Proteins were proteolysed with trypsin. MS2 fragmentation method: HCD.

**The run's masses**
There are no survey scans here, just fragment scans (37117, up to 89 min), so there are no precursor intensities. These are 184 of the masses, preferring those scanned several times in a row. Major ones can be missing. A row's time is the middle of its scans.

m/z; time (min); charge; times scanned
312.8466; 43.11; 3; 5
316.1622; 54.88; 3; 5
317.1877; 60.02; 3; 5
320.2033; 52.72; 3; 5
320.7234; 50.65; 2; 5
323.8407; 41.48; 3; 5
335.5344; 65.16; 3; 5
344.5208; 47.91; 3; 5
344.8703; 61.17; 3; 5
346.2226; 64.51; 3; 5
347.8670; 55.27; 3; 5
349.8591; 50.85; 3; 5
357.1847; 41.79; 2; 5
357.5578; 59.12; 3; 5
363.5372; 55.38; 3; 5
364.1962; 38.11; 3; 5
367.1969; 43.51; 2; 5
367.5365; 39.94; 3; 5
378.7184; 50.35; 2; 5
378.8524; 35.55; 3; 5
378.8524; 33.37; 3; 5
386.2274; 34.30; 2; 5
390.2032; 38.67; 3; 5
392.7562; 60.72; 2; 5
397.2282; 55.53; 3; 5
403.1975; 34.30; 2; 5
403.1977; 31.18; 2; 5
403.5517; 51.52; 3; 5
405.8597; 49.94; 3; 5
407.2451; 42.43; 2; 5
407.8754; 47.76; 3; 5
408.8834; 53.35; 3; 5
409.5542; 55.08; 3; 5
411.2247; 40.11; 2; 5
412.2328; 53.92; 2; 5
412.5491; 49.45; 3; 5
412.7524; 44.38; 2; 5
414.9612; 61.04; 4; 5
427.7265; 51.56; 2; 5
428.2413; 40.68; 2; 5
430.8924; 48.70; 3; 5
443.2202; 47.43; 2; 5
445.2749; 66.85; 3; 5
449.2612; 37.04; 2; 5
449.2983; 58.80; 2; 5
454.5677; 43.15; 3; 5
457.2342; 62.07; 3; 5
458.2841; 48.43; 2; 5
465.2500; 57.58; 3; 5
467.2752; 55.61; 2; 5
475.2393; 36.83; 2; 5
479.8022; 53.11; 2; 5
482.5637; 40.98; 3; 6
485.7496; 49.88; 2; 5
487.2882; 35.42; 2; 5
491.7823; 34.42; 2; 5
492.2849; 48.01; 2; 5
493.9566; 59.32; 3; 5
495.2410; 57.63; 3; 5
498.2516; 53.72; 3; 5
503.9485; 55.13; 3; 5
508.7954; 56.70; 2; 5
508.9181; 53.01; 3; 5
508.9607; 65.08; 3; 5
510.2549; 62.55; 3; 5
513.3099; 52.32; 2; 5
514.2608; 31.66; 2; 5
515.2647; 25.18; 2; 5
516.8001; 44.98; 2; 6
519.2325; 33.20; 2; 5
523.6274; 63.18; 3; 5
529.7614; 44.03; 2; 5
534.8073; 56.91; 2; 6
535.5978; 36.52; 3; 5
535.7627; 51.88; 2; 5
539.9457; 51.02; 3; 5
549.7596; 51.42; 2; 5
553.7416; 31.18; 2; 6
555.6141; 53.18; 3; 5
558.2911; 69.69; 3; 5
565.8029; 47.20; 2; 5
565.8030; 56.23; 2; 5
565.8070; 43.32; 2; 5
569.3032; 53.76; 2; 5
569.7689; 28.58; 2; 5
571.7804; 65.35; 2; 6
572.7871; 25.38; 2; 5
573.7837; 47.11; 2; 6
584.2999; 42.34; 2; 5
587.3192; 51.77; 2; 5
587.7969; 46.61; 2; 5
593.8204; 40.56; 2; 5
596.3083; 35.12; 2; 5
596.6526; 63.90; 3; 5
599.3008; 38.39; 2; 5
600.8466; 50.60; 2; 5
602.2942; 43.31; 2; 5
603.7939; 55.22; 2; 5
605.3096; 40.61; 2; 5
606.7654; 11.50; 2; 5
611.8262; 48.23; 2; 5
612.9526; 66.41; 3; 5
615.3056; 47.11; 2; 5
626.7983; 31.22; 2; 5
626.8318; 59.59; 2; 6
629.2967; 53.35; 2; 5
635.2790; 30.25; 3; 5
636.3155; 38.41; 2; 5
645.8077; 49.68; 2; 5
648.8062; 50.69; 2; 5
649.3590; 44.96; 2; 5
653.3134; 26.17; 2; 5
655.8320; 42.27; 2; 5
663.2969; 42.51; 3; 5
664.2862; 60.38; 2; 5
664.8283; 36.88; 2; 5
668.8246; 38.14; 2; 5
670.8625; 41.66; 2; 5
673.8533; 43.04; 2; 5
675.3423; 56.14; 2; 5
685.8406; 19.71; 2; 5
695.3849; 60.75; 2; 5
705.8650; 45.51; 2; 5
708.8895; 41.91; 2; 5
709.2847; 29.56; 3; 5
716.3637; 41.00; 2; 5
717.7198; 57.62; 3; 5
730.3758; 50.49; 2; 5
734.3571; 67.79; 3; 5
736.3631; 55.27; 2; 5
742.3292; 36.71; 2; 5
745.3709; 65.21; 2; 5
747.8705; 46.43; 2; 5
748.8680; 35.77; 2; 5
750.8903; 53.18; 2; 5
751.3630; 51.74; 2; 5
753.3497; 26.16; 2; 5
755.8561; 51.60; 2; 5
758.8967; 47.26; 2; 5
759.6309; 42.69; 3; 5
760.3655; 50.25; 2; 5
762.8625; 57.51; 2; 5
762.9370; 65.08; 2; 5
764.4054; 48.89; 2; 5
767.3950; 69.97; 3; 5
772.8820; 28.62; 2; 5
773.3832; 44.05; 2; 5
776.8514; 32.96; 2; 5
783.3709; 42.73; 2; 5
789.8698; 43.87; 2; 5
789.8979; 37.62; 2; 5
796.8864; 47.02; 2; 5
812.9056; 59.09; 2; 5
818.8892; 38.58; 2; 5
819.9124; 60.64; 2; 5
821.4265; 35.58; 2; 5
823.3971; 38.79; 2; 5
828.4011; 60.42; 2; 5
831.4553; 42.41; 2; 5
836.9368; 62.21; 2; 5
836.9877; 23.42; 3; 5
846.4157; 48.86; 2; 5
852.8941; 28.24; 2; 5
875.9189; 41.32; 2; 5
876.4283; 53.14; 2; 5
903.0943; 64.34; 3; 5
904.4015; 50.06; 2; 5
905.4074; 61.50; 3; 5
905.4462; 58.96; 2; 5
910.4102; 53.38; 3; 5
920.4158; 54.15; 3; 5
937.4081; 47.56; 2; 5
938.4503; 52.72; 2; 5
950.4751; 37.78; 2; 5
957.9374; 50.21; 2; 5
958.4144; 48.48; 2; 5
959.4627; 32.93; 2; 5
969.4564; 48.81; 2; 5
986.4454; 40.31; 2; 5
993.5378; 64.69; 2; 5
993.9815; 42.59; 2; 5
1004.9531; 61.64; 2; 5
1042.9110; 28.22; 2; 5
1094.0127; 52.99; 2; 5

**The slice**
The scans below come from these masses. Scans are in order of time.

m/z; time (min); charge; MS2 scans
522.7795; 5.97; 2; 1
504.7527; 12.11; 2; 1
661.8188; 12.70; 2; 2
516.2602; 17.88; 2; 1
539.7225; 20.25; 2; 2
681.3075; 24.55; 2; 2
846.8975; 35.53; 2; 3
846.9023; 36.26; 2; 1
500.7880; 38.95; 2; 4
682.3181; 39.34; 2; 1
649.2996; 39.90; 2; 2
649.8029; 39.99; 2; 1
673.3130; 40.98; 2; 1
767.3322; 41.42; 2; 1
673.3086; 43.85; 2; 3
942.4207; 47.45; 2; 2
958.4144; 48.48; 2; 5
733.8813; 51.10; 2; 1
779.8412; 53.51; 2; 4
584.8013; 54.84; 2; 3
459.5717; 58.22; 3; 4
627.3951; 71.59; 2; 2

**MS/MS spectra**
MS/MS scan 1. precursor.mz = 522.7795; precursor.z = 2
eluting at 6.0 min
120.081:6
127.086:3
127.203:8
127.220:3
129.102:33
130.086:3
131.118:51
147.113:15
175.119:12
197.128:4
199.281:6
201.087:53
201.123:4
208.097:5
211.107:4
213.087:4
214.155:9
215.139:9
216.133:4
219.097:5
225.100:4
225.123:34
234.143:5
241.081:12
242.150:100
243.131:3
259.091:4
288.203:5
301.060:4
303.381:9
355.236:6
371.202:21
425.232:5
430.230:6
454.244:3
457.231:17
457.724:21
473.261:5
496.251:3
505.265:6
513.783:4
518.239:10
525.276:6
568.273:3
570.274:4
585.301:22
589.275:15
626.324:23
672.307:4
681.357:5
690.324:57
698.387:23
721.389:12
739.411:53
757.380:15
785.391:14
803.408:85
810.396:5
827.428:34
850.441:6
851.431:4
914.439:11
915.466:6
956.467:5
Fragment annotation:
y1-H2O	129.10
y1-NH3	130.09
y1	147.11
LT-H2O internal	197.13
a2	214.16
LT internal	215.14
y2-H2O	216.13
HS internal	225.10
b2-NH3	225.12
y2	234.14
b2	242.15
b3	355.24
y3	371.20
y4-CH4SO	454.24
y8-H2O^2	457.23
y8-NH3^2	457.72
y4	518.24
y5-CH4SO	525.28
y5	589.28
y6-CH4SO	626.32
y6-H2O	672.31
y6	690.32
y7-CH4SO	739.41
y7-H2O	785.39
y7	803.41
y8-NH3	914.44
Match: LQLTAM(ox)HSK
P(correct): 0.99

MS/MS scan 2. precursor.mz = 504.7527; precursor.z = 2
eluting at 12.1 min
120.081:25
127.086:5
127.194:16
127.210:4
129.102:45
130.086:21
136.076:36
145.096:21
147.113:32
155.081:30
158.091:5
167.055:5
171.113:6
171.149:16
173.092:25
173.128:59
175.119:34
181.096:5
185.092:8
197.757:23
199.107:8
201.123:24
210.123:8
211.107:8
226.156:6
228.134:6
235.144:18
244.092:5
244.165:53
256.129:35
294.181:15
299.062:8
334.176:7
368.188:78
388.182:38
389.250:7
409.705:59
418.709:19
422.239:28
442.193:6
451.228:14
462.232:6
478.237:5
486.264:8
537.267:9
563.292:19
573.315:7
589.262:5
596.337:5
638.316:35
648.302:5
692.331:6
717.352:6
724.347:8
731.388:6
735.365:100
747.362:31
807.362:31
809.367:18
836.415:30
Fragment annotation:
Imm-F	120.08
y1-H2O	129.10
y1-NH3	130.09
a2	145.10
y1	147.11
b2-H2O	155.08
TP-CO internal	171.11
b2	173.09
TP-H2O internal	181.10
TP internal	199.11
DGA internal	244.09
b3-H2O	256.13
y2	294.18
y7^2	368.19
y8-H2O^2	409.71
y8^2	418.71
y4	422.24
PTDGA internal	442.19
y5	537.27
PTDGAF internal	589.26
y6	638.32
y7-H2O	717.35
y7	735.37
y8	836.42
Match: ATTPTDGAFK
P(correct): 0.99

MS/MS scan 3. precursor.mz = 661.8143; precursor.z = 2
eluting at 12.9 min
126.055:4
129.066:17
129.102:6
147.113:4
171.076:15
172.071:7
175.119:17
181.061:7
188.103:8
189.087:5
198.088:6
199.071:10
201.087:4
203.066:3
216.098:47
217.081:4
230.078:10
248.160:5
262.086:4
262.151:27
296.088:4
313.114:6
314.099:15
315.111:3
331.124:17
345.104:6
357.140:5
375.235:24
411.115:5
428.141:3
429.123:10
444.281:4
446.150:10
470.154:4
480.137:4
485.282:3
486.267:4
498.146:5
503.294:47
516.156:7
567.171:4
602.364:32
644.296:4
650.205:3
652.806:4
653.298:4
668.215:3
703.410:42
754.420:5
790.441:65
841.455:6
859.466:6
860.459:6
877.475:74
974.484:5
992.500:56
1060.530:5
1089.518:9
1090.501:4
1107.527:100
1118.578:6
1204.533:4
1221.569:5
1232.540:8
Fragment annotation:
ST-H2O internal	171.08
y1	175.12
a2	188.10
ST internal	189.09
b2-H2O	198.09
b2-NH3	199.07
DS internal	203.07
b2	216.10
ND internal	230.08
y2	262.15
b3-H2O	313.11
b3-NH3	314.10
b3	331.12
NDD internal	345.10
y3	375.24
b4-H2O	428.14
b4-NH3	429.12
b4	446.15
y4-H2O	485.28
y4-NH3	486.27
y4	503.29
b5-NH3	516.16
y5	602.36
prec-H2O^2	652.81
prec-NH3^2	653.30
y6	703.41
y7	790.44
y8-H2O	859.47
y8	877.48
y9-H2O	974.48
y9	992.50
y10-H2O	1089.52
y10-NH3	1090.50
y10	1107.53
y11-NH3	1204.53
y11	1221.57
Match: TNDDSSTVQLSR
P(correct): 0.99

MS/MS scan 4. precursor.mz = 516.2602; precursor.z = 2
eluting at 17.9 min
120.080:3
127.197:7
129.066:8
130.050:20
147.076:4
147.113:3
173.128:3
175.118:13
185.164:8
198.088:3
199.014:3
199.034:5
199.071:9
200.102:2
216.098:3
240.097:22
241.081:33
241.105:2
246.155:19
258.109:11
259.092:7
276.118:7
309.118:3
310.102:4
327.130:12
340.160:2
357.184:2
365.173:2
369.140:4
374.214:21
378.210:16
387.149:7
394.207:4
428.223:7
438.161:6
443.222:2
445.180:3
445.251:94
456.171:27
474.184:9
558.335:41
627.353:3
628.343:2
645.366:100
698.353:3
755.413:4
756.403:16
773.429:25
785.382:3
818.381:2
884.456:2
Fragment annotation:
b1	130.05
y1	175.12
QS-H2O internal	198.09
AQ internal	200.10
QS internal	216.10
EQ-H2O internal	240.10
b2-H2O	241.08
y2	246.16
EQ internal	258.11
b2	259.09
y3-NH3	357.18
b3-H2O	369.14
y3	374.21
y7-H2O^2	378.21
b3	387.15
y4-NH3	428.22
y8-NH3^2	443.22
y4	445.25
b4-H2O	456.17
b4	474.18
y5	558.34
y6-H2O	627.35
y6-NH3	628.34
y6	645.37
y7-H2O	755.41
y7-NH3	756.40
y7	773.43
y8-H2O	884.46
Match: (ac)-SEQSIAQAR
P(correct): 0.99

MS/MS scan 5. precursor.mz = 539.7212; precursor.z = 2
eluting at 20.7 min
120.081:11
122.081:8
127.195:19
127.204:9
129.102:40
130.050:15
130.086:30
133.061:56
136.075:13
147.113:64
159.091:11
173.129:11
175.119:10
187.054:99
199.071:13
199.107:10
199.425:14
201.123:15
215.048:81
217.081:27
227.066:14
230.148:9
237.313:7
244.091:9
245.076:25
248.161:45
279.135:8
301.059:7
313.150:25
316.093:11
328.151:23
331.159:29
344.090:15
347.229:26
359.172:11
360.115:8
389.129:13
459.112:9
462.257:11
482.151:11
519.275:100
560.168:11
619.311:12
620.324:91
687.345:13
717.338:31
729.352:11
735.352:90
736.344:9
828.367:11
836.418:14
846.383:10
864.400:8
Fragment annotation:
y1-H2O	129.10
y1-NH3	130.09
y1	147.11
VT-CO internal	173.13
a2	187.05
DT-H2O internal	199.07
VT internal	201.12
b2	215.05
DT internal	217.08
ED-H2O internal	227.07
y2-H2O	230.15
ED internal	245.08
y2	248.16
a3	316.09
b3	344.09
y3	347.23
y7-H2O^2	359.17
DTGD internal	389.13
b4	459.11
y4	462.26
y5	519.28
b5	560.17
y6	620.32
y7-H2O	717.34
y7	735.35
y8-H2O	846.38
y8	864.40
Match: C(pyrocam)AEDTGDVTK
P(correct): 0.75

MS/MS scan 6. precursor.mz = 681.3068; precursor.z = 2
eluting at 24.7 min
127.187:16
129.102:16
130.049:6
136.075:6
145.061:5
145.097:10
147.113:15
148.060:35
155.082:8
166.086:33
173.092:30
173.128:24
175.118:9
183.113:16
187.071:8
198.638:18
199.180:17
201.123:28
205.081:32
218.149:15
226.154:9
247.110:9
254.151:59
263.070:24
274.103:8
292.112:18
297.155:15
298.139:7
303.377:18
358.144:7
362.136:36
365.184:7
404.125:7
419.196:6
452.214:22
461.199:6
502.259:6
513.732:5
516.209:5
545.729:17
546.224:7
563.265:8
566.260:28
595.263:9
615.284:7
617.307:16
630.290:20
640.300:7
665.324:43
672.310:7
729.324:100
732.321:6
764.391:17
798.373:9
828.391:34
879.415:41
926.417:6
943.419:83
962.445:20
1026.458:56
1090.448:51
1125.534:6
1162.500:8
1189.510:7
Fragment annotation:
y1-H2O	129.10
Imm-Y	136.08
a2	145.10
y1	147.11
b2-H2O	155.08
b2	173.09
y2-NH3	201.12
y2	218.15
VM(ox) internal	247.11
b3-H2O	254.15
M(ox)D internal	263.07
VM(ox)D internal	362.14
y3	365.18
b4	419.20
y4	452.21
y5-CH4SO	502.26
y9-CH4SO^2	513.73
b5-H2O	516.21
y9^2	545.73
y10-CH4SO^2	563.27
y5	566.26
y10^2	595.26
b6-H2O	615.28
y6-CH4SO	665.32
prec-H2O^2	672.31
y6	729.32
y7-CH4SO	764.39
y7	828.39
y8-CH4SO	879.42
y8	943.42
y9-CH4SO	1026.46
y9	1090.45
y10	1189.51
Match: ATVM(ox)DVYNSM(ox)AK
P(correct): 0.99

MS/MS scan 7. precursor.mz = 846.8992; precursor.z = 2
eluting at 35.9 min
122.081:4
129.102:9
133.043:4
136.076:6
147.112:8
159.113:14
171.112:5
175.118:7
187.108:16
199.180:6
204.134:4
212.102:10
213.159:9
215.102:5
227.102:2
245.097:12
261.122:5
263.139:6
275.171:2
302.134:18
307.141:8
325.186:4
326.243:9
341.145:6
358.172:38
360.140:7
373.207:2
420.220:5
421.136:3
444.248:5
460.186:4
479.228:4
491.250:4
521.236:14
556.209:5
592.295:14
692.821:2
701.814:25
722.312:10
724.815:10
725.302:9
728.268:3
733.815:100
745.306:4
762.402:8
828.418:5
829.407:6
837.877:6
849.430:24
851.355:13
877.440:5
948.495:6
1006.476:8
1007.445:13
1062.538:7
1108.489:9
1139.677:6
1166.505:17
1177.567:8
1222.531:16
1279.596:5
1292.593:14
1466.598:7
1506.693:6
Fragment annotation:
y1-H2O	129.10
Imm-C(cam)	133.04
y1	147.11
a2	199.18
ETA internal	302.13
y2	307.14
PM(ox)NT internal	460.19
y4	479.23
y14-CH4SO^2	701.81
y7	722.31
y14-H2O^2	724.82
y14-NH3^2	725.30
y14^2	733.82
y8	851.36
y10	1007.45
y11	1108.49
y12	1222.53
Match: LLPM(ox)NTGVEGGETAC(cam)K
P(correct): 0.99

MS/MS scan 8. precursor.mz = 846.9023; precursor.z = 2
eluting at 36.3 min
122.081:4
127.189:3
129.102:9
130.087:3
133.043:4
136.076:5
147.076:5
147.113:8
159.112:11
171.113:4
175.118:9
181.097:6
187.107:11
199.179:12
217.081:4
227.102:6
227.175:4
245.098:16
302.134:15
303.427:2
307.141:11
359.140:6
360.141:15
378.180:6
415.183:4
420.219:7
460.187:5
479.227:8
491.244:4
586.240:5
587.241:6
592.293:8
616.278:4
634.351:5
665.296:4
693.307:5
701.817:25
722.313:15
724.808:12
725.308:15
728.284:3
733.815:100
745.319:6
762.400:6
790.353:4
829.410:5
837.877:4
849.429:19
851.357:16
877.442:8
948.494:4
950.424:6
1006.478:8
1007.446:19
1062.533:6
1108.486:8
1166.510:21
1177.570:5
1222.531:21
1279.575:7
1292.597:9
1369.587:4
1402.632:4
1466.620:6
The same precursor as scan 7 and at about the same time. Recurring here: that scan's y2, y4, y7, y8, y10, y11, y12 and y14^2.
Fragment annotation:
y1-H2O	129.10
y1-NH3	130.09
Imm-C(cam)	133.04
y1	147.11
a2	199.18
b2	227.18
ETA internal	302.13
y2	307.14
PM(ox)N internal	359.14
y3	378.18
PM(ox)NT internal	460.19
y4	479.23
PM(ox)NTGV internal	616.28
y6	665.30
y14-CH4SO^2	701.82
y7	722.31
y14-H2O^2	724.81
y14-NH3^2	725.31
y14^2	733.82
y15^2	790.35
y8	851.36
y9	950.42
y10	1007.45
y11	1108.49
y12	1222.53
y14-CH4SO	1402.63
y14	1466.62
Match: LLPM(ox)NTGVEGGETAC(cam)K
P(correct): 0.99

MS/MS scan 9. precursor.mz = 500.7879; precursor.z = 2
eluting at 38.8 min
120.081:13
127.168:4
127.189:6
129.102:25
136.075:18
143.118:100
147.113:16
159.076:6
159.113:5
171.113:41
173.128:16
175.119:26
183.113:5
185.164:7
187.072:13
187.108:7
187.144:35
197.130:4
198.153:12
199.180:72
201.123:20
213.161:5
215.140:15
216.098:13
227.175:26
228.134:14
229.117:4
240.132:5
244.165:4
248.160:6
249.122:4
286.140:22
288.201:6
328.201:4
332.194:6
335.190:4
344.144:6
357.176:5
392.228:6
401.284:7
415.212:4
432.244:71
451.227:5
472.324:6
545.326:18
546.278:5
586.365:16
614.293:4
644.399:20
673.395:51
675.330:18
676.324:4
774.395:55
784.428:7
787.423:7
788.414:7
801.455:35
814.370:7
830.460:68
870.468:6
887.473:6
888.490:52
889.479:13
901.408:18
Fragment annotation:
y1-H2O	129.10
a2	143.12
y1	147.11
b2	171.11
b3	228.13
y2	248.16
VGE internal	286.14
y3	335.19
b4	357.18
y4	432.24
y5	545.33
y6	644.40
y8	830.46
Match: AVGEVLPSTK
P(correct): 0.99

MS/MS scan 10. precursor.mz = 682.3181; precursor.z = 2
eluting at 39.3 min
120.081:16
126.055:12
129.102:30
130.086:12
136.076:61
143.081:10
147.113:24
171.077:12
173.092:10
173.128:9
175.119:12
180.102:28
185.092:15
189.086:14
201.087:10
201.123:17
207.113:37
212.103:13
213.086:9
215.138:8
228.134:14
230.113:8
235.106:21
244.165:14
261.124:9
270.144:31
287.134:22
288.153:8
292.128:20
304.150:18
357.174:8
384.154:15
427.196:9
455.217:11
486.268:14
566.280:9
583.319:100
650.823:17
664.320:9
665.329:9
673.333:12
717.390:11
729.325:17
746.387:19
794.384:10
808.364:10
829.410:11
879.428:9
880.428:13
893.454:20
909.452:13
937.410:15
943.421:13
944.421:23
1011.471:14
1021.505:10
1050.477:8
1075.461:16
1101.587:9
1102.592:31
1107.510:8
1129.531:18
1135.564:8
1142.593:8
Fragment annotation:
y1-H2O	129.10
y1-NH3	130.09
Imm-Y	136.08
y1	147.11
a2	207.11
b2	235.11
b3	292.13
YGY internal	384.15
y4	486.27
y5	583.32
y6	746.39
y7	909.45
y9	1129.53
Match: AYGYYYPPQNK
P(correct): 0.99

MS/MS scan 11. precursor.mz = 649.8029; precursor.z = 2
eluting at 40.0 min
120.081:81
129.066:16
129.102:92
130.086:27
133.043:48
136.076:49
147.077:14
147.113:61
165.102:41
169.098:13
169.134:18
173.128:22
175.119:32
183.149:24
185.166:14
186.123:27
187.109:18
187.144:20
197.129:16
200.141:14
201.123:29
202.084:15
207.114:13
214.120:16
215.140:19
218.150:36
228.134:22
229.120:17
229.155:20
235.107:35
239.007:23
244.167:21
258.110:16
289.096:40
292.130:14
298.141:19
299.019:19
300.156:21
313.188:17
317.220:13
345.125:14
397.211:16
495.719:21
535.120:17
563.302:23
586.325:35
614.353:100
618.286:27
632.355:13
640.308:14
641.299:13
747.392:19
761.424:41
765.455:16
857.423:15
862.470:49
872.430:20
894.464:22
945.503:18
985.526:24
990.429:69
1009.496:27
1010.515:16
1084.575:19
Fragment annotation:
Imm-F	120.08
b2	129.07
y1-H2O	129.10
y1-NH3	130.09
Imm-C(cam)	133.04
y1	147.11
y2-H2O	200.14
y2-NH3	201.12
y2	218.15
b3	289.10
PEA internal	298.14
EAV internal	300.16
y3	317.22
PEAV internal	397.21
y6	614.35
y7	761.42
y8	862.47
y9-CH4SO	945.50
y9	1009.50
Match: AGC(cam)M(ox)TFPEAVAK selected as M+1
P(correct): 0.99

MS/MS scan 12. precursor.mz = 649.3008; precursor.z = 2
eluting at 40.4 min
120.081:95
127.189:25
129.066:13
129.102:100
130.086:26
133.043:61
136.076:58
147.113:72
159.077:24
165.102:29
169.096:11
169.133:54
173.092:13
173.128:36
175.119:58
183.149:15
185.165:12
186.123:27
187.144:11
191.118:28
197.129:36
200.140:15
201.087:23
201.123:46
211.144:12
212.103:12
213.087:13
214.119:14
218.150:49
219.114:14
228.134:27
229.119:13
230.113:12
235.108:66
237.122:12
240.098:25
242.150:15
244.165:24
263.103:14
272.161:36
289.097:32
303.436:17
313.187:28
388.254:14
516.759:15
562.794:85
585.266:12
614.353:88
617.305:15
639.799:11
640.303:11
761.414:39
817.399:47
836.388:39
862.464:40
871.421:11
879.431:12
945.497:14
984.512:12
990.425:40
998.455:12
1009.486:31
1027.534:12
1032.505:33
Fragment annotation:
Imm-F	120.08
b2	129.07
y1-H2O	129.10
y1-NH3	130.09
Imm-C(cam)	133.04
y1	147.11
y2-H2O	200.14
y2-NH3	201.12
y2	218.15
AVA internal	242.15
b3	289.10
y4	388.25
y10^2	585.27
y6	614.35
prec-H2O^2	640.30
y7	761.41
y8	862.46
y9-CH4SO	945.50
y9	1009.49
Match: AGC(cam)M(ox)TFPEAVAK
P(correct): 0.99

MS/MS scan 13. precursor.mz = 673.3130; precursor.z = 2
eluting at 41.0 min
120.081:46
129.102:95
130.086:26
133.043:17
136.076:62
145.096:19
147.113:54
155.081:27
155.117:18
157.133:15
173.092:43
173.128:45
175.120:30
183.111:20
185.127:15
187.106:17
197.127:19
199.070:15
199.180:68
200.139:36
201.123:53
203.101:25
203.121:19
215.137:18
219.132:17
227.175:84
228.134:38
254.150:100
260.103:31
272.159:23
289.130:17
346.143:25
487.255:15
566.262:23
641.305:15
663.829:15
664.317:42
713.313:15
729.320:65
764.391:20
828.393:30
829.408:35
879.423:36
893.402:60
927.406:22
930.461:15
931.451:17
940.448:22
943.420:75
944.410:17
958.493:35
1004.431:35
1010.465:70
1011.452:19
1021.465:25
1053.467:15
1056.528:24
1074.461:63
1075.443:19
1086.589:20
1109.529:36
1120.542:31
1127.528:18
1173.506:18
Against scan 6, this peptide measures about 15.99 Da lighter. Recurring here: that scan's b2, y1, y5, y6, y7 and y8. Moved by the same mass: scan 6's y9 to 1074.46.
Fragment annotation:
y1-H2O	129.10
y1-NH3	130.09
Imm-Y	136.08
a2	145.10
y1	147.11
b2-H2O	155.08
b2	173.09
y2-H2O	200.14
y2-NH3	201.12
b3-H2O	254.15
b3	272.16
VMD internal	346.14
y5	566.26
y6	729.32
y7-CH4SO	764.39
y7	828.39
y8-CH4SO	879.42
y8	943.42
y9-CH4SO	1010.47
y9	1074.46
y10-CH4SO	1109.53
Match: ATVMDVYNSM(ox)AK
P(correct): 0.99

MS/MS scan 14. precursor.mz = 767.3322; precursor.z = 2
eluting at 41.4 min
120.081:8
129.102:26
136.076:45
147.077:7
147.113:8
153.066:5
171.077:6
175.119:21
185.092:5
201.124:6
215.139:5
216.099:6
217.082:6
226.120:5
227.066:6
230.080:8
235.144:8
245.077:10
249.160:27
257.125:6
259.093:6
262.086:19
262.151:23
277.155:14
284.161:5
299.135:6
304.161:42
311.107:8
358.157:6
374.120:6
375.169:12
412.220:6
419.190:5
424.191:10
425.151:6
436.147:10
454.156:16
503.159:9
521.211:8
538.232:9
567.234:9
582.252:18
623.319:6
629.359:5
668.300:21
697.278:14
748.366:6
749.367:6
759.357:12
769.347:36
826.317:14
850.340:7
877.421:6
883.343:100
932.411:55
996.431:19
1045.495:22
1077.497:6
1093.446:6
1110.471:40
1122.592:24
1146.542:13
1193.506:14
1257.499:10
Fragment annotation:
Imm-Y	136.08
y1	175.12
ED-CO internal	217.08
ED-H2O internal	227.07
ED internal	245.08
a2	249.16
M(ox)N internal	262.09
b2	277.16
y2	304.16
YM(ox) internal	311.11
M(ox)NL internal	375.17
y3	419.19
b3	424.19
YM(ox)N internal	425.15
b4-NH3	521.21
b4	538.23
y4	582.25
y5	697.28
y6	826.32
y7	883.34
y8	996.43
y9-NH3	1093.45
y9	1110.47
y10-CH4SO	1193.51
y10	1257.50
Match: LYM(ox)NLGEDYDER
P(correct): 0.99

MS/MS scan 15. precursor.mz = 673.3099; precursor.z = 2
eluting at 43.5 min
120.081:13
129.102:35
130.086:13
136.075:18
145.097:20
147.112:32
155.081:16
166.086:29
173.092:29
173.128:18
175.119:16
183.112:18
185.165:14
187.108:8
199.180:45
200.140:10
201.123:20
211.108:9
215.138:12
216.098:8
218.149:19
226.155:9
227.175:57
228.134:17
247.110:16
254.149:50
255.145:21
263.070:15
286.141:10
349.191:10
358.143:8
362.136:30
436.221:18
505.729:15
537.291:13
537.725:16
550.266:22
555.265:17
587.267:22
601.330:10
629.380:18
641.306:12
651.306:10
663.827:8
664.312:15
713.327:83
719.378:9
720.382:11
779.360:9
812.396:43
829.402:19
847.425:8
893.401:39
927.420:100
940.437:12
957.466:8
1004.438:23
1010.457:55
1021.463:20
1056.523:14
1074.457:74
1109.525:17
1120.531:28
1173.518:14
Same precursor as scan 13, but 3 min later. A modification may sit on another residue here, which would move the fragments between the two sites. Recurring here: scan 13's b2, y1 and y9.
Fragment annotation:
y1-H2O	129.10
y1-NH3	130.09
Imm-Y	136.08
a2	145.10
y1	147.11
b2-H2O	155.08
b2	173.09
y2-H2O	200.14
y2-NH3	201.12
y2	218.15
VM(ox) internal	247.11
b3-H2O	254.15
M(ox)D internal	263.07
y3	349.19
VM(ox)D internal	362.14
y4	436.22
y5	550.27
y10-CH4SO^2	555.27
y10^2	587.27
prec-CH4SO^2	641.31
y6	713.33
y7	812.40
y8	927.42
y9-CH4SO	1010.46
y9	1074.46
y10-CH4SO	1109.53
y10	1173.52
Match: ATVM(ox)DVYNSMAK
P(correct): 0.99
Another precursor seems to contribute: LLVQNQDEM(ox)IK [z=2] - b2 227.18, y6 779.36, y7 893.40, y8 1021.46, y9 1120.53

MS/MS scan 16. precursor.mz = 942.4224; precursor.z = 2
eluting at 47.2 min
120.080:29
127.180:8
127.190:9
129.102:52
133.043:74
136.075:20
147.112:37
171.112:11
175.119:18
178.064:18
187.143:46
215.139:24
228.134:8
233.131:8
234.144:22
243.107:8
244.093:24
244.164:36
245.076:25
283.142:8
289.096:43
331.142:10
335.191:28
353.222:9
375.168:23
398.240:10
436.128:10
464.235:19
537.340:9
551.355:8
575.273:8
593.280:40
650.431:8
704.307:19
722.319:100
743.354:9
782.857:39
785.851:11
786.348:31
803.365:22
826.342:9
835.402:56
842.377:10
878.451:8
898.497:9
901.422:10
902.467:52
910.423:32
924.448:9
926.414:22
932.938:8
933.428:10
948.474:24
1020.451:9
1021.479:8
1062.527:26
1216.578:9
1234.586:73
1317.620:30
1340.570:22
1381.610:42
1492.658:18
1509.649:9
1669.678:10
Fragment annotation:
y1-H2O	129.10
Imm-C(cam)	133.04
y1	147.11
a2	187.14
b2	215.14
NL internal	228.13
y2	234.14
C(cam)Q internal	289.10
y3	335.19
b3	375.17
C(cam)QM(ox) internal	436.13
y4	464.24
y5-H2O	575.27
y5	593.28
y6-H2O	704.31
y6	722.32
y14-H2O^2	826.34
y7	835.40
prec-CH4SO^2	910.42
y9	1062.53
y11-H2O	1216.58
y11	1234.59
y12-CH4SO	1317.62
y12	1381.61
y13-NH3	1492.66
Match: TLC(cam)QM(ox)GDNLIEEETSK
P(correct): 0.99

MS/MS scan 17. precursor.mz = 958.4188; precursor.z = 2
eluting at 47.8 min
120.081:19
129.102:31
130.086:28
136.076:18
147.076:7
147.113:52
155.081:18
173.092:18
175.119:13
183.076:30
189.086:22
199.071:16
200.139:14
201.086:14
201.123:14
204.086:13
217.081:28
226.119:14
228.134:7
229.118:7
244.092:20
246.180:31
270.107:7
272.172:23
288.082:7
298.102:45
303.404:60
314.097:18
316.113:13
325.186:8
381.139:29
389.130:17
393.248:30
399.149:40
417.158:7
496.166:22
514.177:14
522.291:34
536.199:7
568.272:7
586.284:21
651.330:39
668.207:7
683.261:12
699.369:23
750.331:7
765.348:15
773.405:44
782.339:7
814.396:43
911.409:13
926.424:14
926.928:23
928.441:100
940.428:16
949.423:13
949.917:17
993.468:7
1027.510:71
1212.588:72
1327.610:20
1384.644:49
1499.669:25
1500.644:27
Fragment annotation:
Imm-F	120.08
y1-H2O	129.10
y1-NH3	130.09
Imm-Y	136.08
y1	147.11
a2	173.09
b2-H2O	183.08
DT-CO internal	189.09
DT-H2O internal	199.07
QV-CO internal	200.14
b2	201.09
DT internal	217.08
QV internal	228.13
y2	246.18
DGD internal	288.08
b3-H2O	298.10
b3	316.11
DTDG internal	389.13
y3	393.25
b4-H2O	399.15
b4	417.16
b5-H2O	514.18
y4	522.29
NYEE internal	536.20
y5	651.33
y13^2	750.33
y6	814.40
y7-NH3	911.41
y7	928.44
y8	1027.51
y10	1212.59
y11	1327.61
y12	1384.64
y13	1499.67
Match: EADTDGDGQVNYEEFVK
P(correct): 0.99

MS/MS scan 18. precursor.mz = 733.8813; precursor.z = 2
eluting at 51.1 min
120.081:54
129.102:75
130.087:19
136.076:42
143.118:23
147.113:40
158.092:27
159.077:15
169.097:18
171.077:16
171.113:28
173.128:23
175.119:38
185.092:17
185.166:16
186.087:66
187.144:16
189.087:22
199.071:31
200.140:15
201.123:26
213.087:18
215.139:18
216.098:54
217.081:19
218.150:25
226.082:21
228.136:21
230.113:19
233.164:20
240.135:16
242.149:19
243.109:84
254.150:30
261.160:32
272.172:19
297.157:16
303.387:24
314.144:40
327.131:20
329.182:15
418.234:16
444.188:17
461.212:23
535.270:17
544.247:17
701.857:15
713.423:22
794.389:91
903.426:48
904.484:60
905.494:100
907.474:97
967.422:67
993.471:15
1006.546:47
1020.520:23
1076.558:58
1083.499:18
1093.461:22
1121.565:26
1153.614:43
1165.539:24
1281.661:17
Fragment annotation:
Imm-F	120.08
y1-H2O	129.10
y1-NH3	130.09
y1	147.11
a2	158.09
b2	186.09
y2-H2O	200.14
y2-NH3	201.12
y2	218.15
b3-NH3	226.08
b3	243.11
b4	314.14
y3-H2O	329.18
b5-NH3	444.19
b5	461.21
y5	535.27
y8	794.39
y9	907.47
y10	1006.55
y11	1153.61
y13	1281.66
Match: NAGAFVIGTTSTEAK
P(correct): 0.99

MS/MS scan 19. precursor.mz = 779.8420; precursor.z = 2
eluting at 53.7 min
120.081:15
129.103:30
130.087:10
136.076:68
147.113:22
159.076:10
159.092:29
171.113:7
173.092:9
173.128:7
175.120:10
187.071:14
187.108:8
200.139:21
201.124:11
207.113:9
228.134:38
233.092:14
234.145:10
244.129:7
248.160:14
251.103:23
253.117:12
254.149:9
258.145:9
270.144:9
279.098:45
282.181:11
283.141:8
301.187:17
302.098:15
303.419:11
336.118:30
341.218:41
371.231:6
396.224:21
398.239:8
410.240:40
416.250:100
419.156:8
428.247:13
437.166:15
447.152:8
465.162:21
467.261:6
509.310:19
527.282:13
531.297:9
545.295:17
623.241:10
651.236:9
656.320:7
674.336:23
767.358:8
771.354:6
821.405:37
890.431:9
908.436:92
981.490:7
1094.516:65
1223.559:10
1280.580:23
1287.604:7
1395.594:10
Fragment annotation:
Imm-F	120.08
y1-H2O	129.10
y1-NH3	130.09
Imm-Y	136.08
y1	147.11
GE-CO internal	159.08
Imm-W	159.09
AT internal	173.09
GE internal	187.07
y2	248.16
a2	251.10
PAT internal	270.14
b2	279.10
y3-H2O	301.19
DGE internal	302.10
b3	336.12
y4-H2O	398.24
y4	416.25
a4	437.17
b4-H2O	447.15
b4	465.16
y5-H2O	527.28
y5	545.30
b5	651.24
y6-H2O	656.32
y6	674.34
y7	821.41
y8-H2O	890.43
y8	908.44
y9	1094.52
y10	1223.56
y11	1280.58
y12	1395.59
Match: YDGEWSFEEPATK
P(correct): 0.99

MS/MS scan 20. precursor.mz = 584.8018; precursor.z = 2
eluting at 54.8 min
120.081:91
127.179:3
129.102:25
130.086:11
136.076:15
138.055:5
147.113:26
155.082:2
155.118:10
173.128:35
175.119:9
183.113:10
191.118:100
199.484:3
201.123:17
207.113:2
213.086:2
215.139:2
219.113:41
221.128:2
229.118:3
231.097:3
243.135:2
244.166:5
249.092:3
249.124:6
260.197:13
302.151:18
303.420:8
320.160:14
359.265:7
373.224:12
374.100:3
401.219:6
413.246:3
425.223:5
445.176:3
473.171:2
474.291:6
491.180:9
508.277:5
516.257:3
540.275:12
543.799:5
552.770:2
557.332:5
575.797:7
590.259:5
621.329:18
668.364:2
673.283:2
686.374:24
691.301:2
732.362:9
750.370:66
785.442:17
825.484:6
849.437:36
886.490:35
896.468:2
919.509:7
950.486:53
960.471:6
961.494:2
Fragment annotation:
Imm-F	120.08
y1-H2O	129.10
y1-NH3	130.09
y1	147.11
TV-CO internal	173.13
TV-H2O internal	183.11
a2	191.12
TV internal	201.12
b2	219.11
FT-CO internal	221.13
VE internal	229.12
FT internal	249.12
y2	260.20
b3-H2O	302.15
b3	320.16
y3	359.27
b4-H2O	401.22
y7^2	425.22
y4	474.29
VEM(ox)D internal	491.18
y9-H2O^2	540.28
y5-CH4SO	557.33
prec-H2O^2	575.80
y5	621.33
y6-CH4SO	686.37
y6-H2O	732.36
y6	750.37
y7-CH4SO	785.44
y7	849.44
y8-CH4SO	886.49
y8	950.49
Match: AFTVEM(ox)DVIK
P(correct): 0.99

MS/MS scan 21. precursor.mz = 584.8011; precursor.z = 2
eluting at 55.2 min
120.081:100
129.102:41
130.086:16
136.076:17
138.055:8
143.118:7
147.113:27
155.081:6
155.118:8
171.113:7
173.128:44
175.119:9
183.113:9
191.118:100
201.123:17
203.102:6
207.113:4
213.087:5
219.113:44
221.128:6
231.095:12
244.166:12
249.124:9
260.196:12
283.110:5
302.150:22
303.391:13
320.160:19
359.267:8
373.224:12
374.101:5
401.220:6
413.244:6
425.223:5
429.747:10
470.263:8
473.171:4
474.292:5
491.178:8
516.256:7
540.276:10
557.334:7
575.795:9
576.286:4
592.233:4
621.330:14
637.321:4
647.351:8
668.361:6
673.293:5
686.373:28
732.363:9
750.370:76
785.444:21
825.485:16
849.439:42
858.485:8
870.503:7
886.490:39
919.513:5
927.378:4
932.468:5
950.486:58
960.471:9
The same precursor as scan 20 and at about the same time. Shared peaks include scan 20's y2, y3, y4, y5, y6, y7, y7^2 and y8.
Fragment annotation:
Imm-F	120.08
y1-H2O	129.10
y1-NH3	130.09
y1	147.11
TV-CO internal	173.13
TV-H2O internal	183.11
a2	191.12
TV internal	201.12
b2	219.11
FT-CO internal	221.13
FT internal	249.12
y2	260.20
b3-H2O	302.15
b3	320.16
y3	359.27
b4-H2O	401.22
y7^2	425.22
y4	474.29
VEM(ox)D internal	491.18
y9-H2O^2	540.28
y5-CH4SO	557.33
prec-H2O^2	575.80
prec-NH3^2	576.29
y5	621.33
y6-CH4SO	686.37
y6-H2O	732.36
y6	750.37
y7-CH4SO	785.44
y7	849.44
y8-CH4SO	886.49
y8-H2O	932.47
y8	950.49
Match: AFTVEM(ox)DVIK
P(correct): 0.99

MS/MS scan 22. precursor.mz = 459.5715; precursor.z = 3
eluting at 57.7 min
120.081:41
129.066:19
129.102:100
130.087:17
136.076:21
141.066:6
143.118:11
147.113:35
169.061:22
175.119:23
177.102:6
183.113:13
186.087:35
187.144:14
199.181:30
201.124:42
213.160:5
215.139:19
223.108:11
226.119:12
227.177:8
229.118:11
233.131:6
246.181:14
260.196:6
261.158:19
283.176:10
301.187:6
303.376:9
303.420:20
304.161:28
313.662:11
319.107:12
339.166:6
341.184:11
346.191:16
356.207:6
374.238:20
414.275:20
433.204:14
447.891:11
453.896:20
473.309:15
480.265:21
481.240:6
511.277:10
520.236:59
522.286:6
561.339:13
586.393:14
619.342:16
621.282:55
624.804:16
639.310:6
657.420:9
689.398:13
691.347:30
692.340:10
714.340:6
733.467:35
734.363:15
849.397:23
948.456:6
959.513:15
Fragment annotation:
y1	175.12
y2	304.16
b6-NH3^2	313.66
y3	433.20
prec-NH3^3	453.90
y4	520.24
y5	621.28
y11^2	624.80
y6	734.36
y7	849.40
y8	948.46
Match: KGDKVDLTSEER
P(correct): 0.99

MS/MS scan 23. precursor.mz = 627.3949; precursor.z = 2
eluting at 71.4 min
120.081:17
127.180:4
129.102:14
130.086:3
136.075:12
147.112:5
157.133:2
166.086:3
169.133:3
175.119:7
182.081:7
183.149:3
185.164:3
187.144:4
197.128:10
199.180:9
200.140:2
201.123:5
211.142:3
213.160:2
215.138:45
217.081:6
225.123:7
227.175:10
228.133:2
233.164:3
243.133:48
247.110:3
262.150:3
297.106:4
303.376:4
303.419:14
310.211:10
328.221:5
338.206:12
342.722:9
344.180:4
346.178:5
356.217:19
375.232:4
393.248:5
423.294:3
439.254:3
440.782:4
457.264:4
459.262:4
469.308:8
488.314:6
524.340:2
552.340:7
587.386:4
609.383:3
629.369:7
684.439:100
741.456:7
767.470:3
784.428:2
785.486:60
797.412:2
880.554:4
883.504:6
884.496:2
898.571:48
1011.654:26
Fragment annotation:
PV-CO internal	169.13
y1	175.12
VI-CO internal	185.16
PV internal	197.13
LL-CO internal	199.18
IS internal	201.12
VI internal	213.16
a2	215.14
b2-H2O	225.12
LL internal	227.18
b2	243.13
y2	262.15
PVI internal	310.21
a3	328.22
b3-H2O	338.21
y6^2	342.72
b3	356.22
y3	375.23
y7^2	393.25
PVII internal	423.29
y8-H2O^2	440.78
y4	488.31
b5-H2O	552.34
y5	587.39
y6	684.44
y7-H2O	767.47
y7	785.49
y8-H2O	880.55
y8	898.57
y9	1011.65
Match: ELLLTPVIISR
P(correct): 0.99

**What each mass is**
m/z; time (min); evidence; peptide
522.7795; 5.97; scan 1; LQLTAM(ox)HSK
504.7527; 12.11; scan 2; ATTPTDGAFK
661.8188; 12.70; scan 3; TNDDSSTVQLSR
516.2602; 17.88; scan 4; (ac)-SEQSIAQAR
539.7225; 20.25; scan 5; C(pyrocam)AEDTGDVTK (uncertain)
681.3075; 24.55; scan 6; ATVM(ox)DVYNSM(ox)AK
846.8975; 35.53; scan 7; LLPM(ox)NTGVEGGETAC(cam)K
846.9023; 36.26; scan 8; LLPM(ox)NTGVEGGETAC(cam)K
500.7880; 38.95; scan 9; AVGEVLPSTK
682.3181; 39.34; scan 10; AYGYYYPPQNK
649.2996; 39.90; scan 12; AGC(cam)M(ox)TFPEAVAK
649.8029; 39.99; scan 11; AGC(cam)M(ox)TFPEAVAK selected as M+1
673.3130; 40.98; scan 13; ATVMDVYNSM(ox)AK
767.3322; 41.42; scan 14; LYM(ox)NLGEDYDER
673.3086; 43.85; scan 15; ATVM(ox)DVYNSMAK
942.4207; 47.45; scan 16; TLC(cam)QM(ox)GDNLIEEETSK
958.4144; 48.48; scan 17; EADTDGDGQVNYEEFVK
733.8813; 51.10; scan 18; NAGAFVIGTTSTEAK
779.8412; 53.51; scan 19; YDGEWSFEEPATK
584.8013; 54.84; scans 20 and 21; AFTVEM(ox)DVIK
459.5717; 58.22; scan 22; KGDKVDLTSEER
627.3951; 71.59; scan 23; ELLLTPVIISR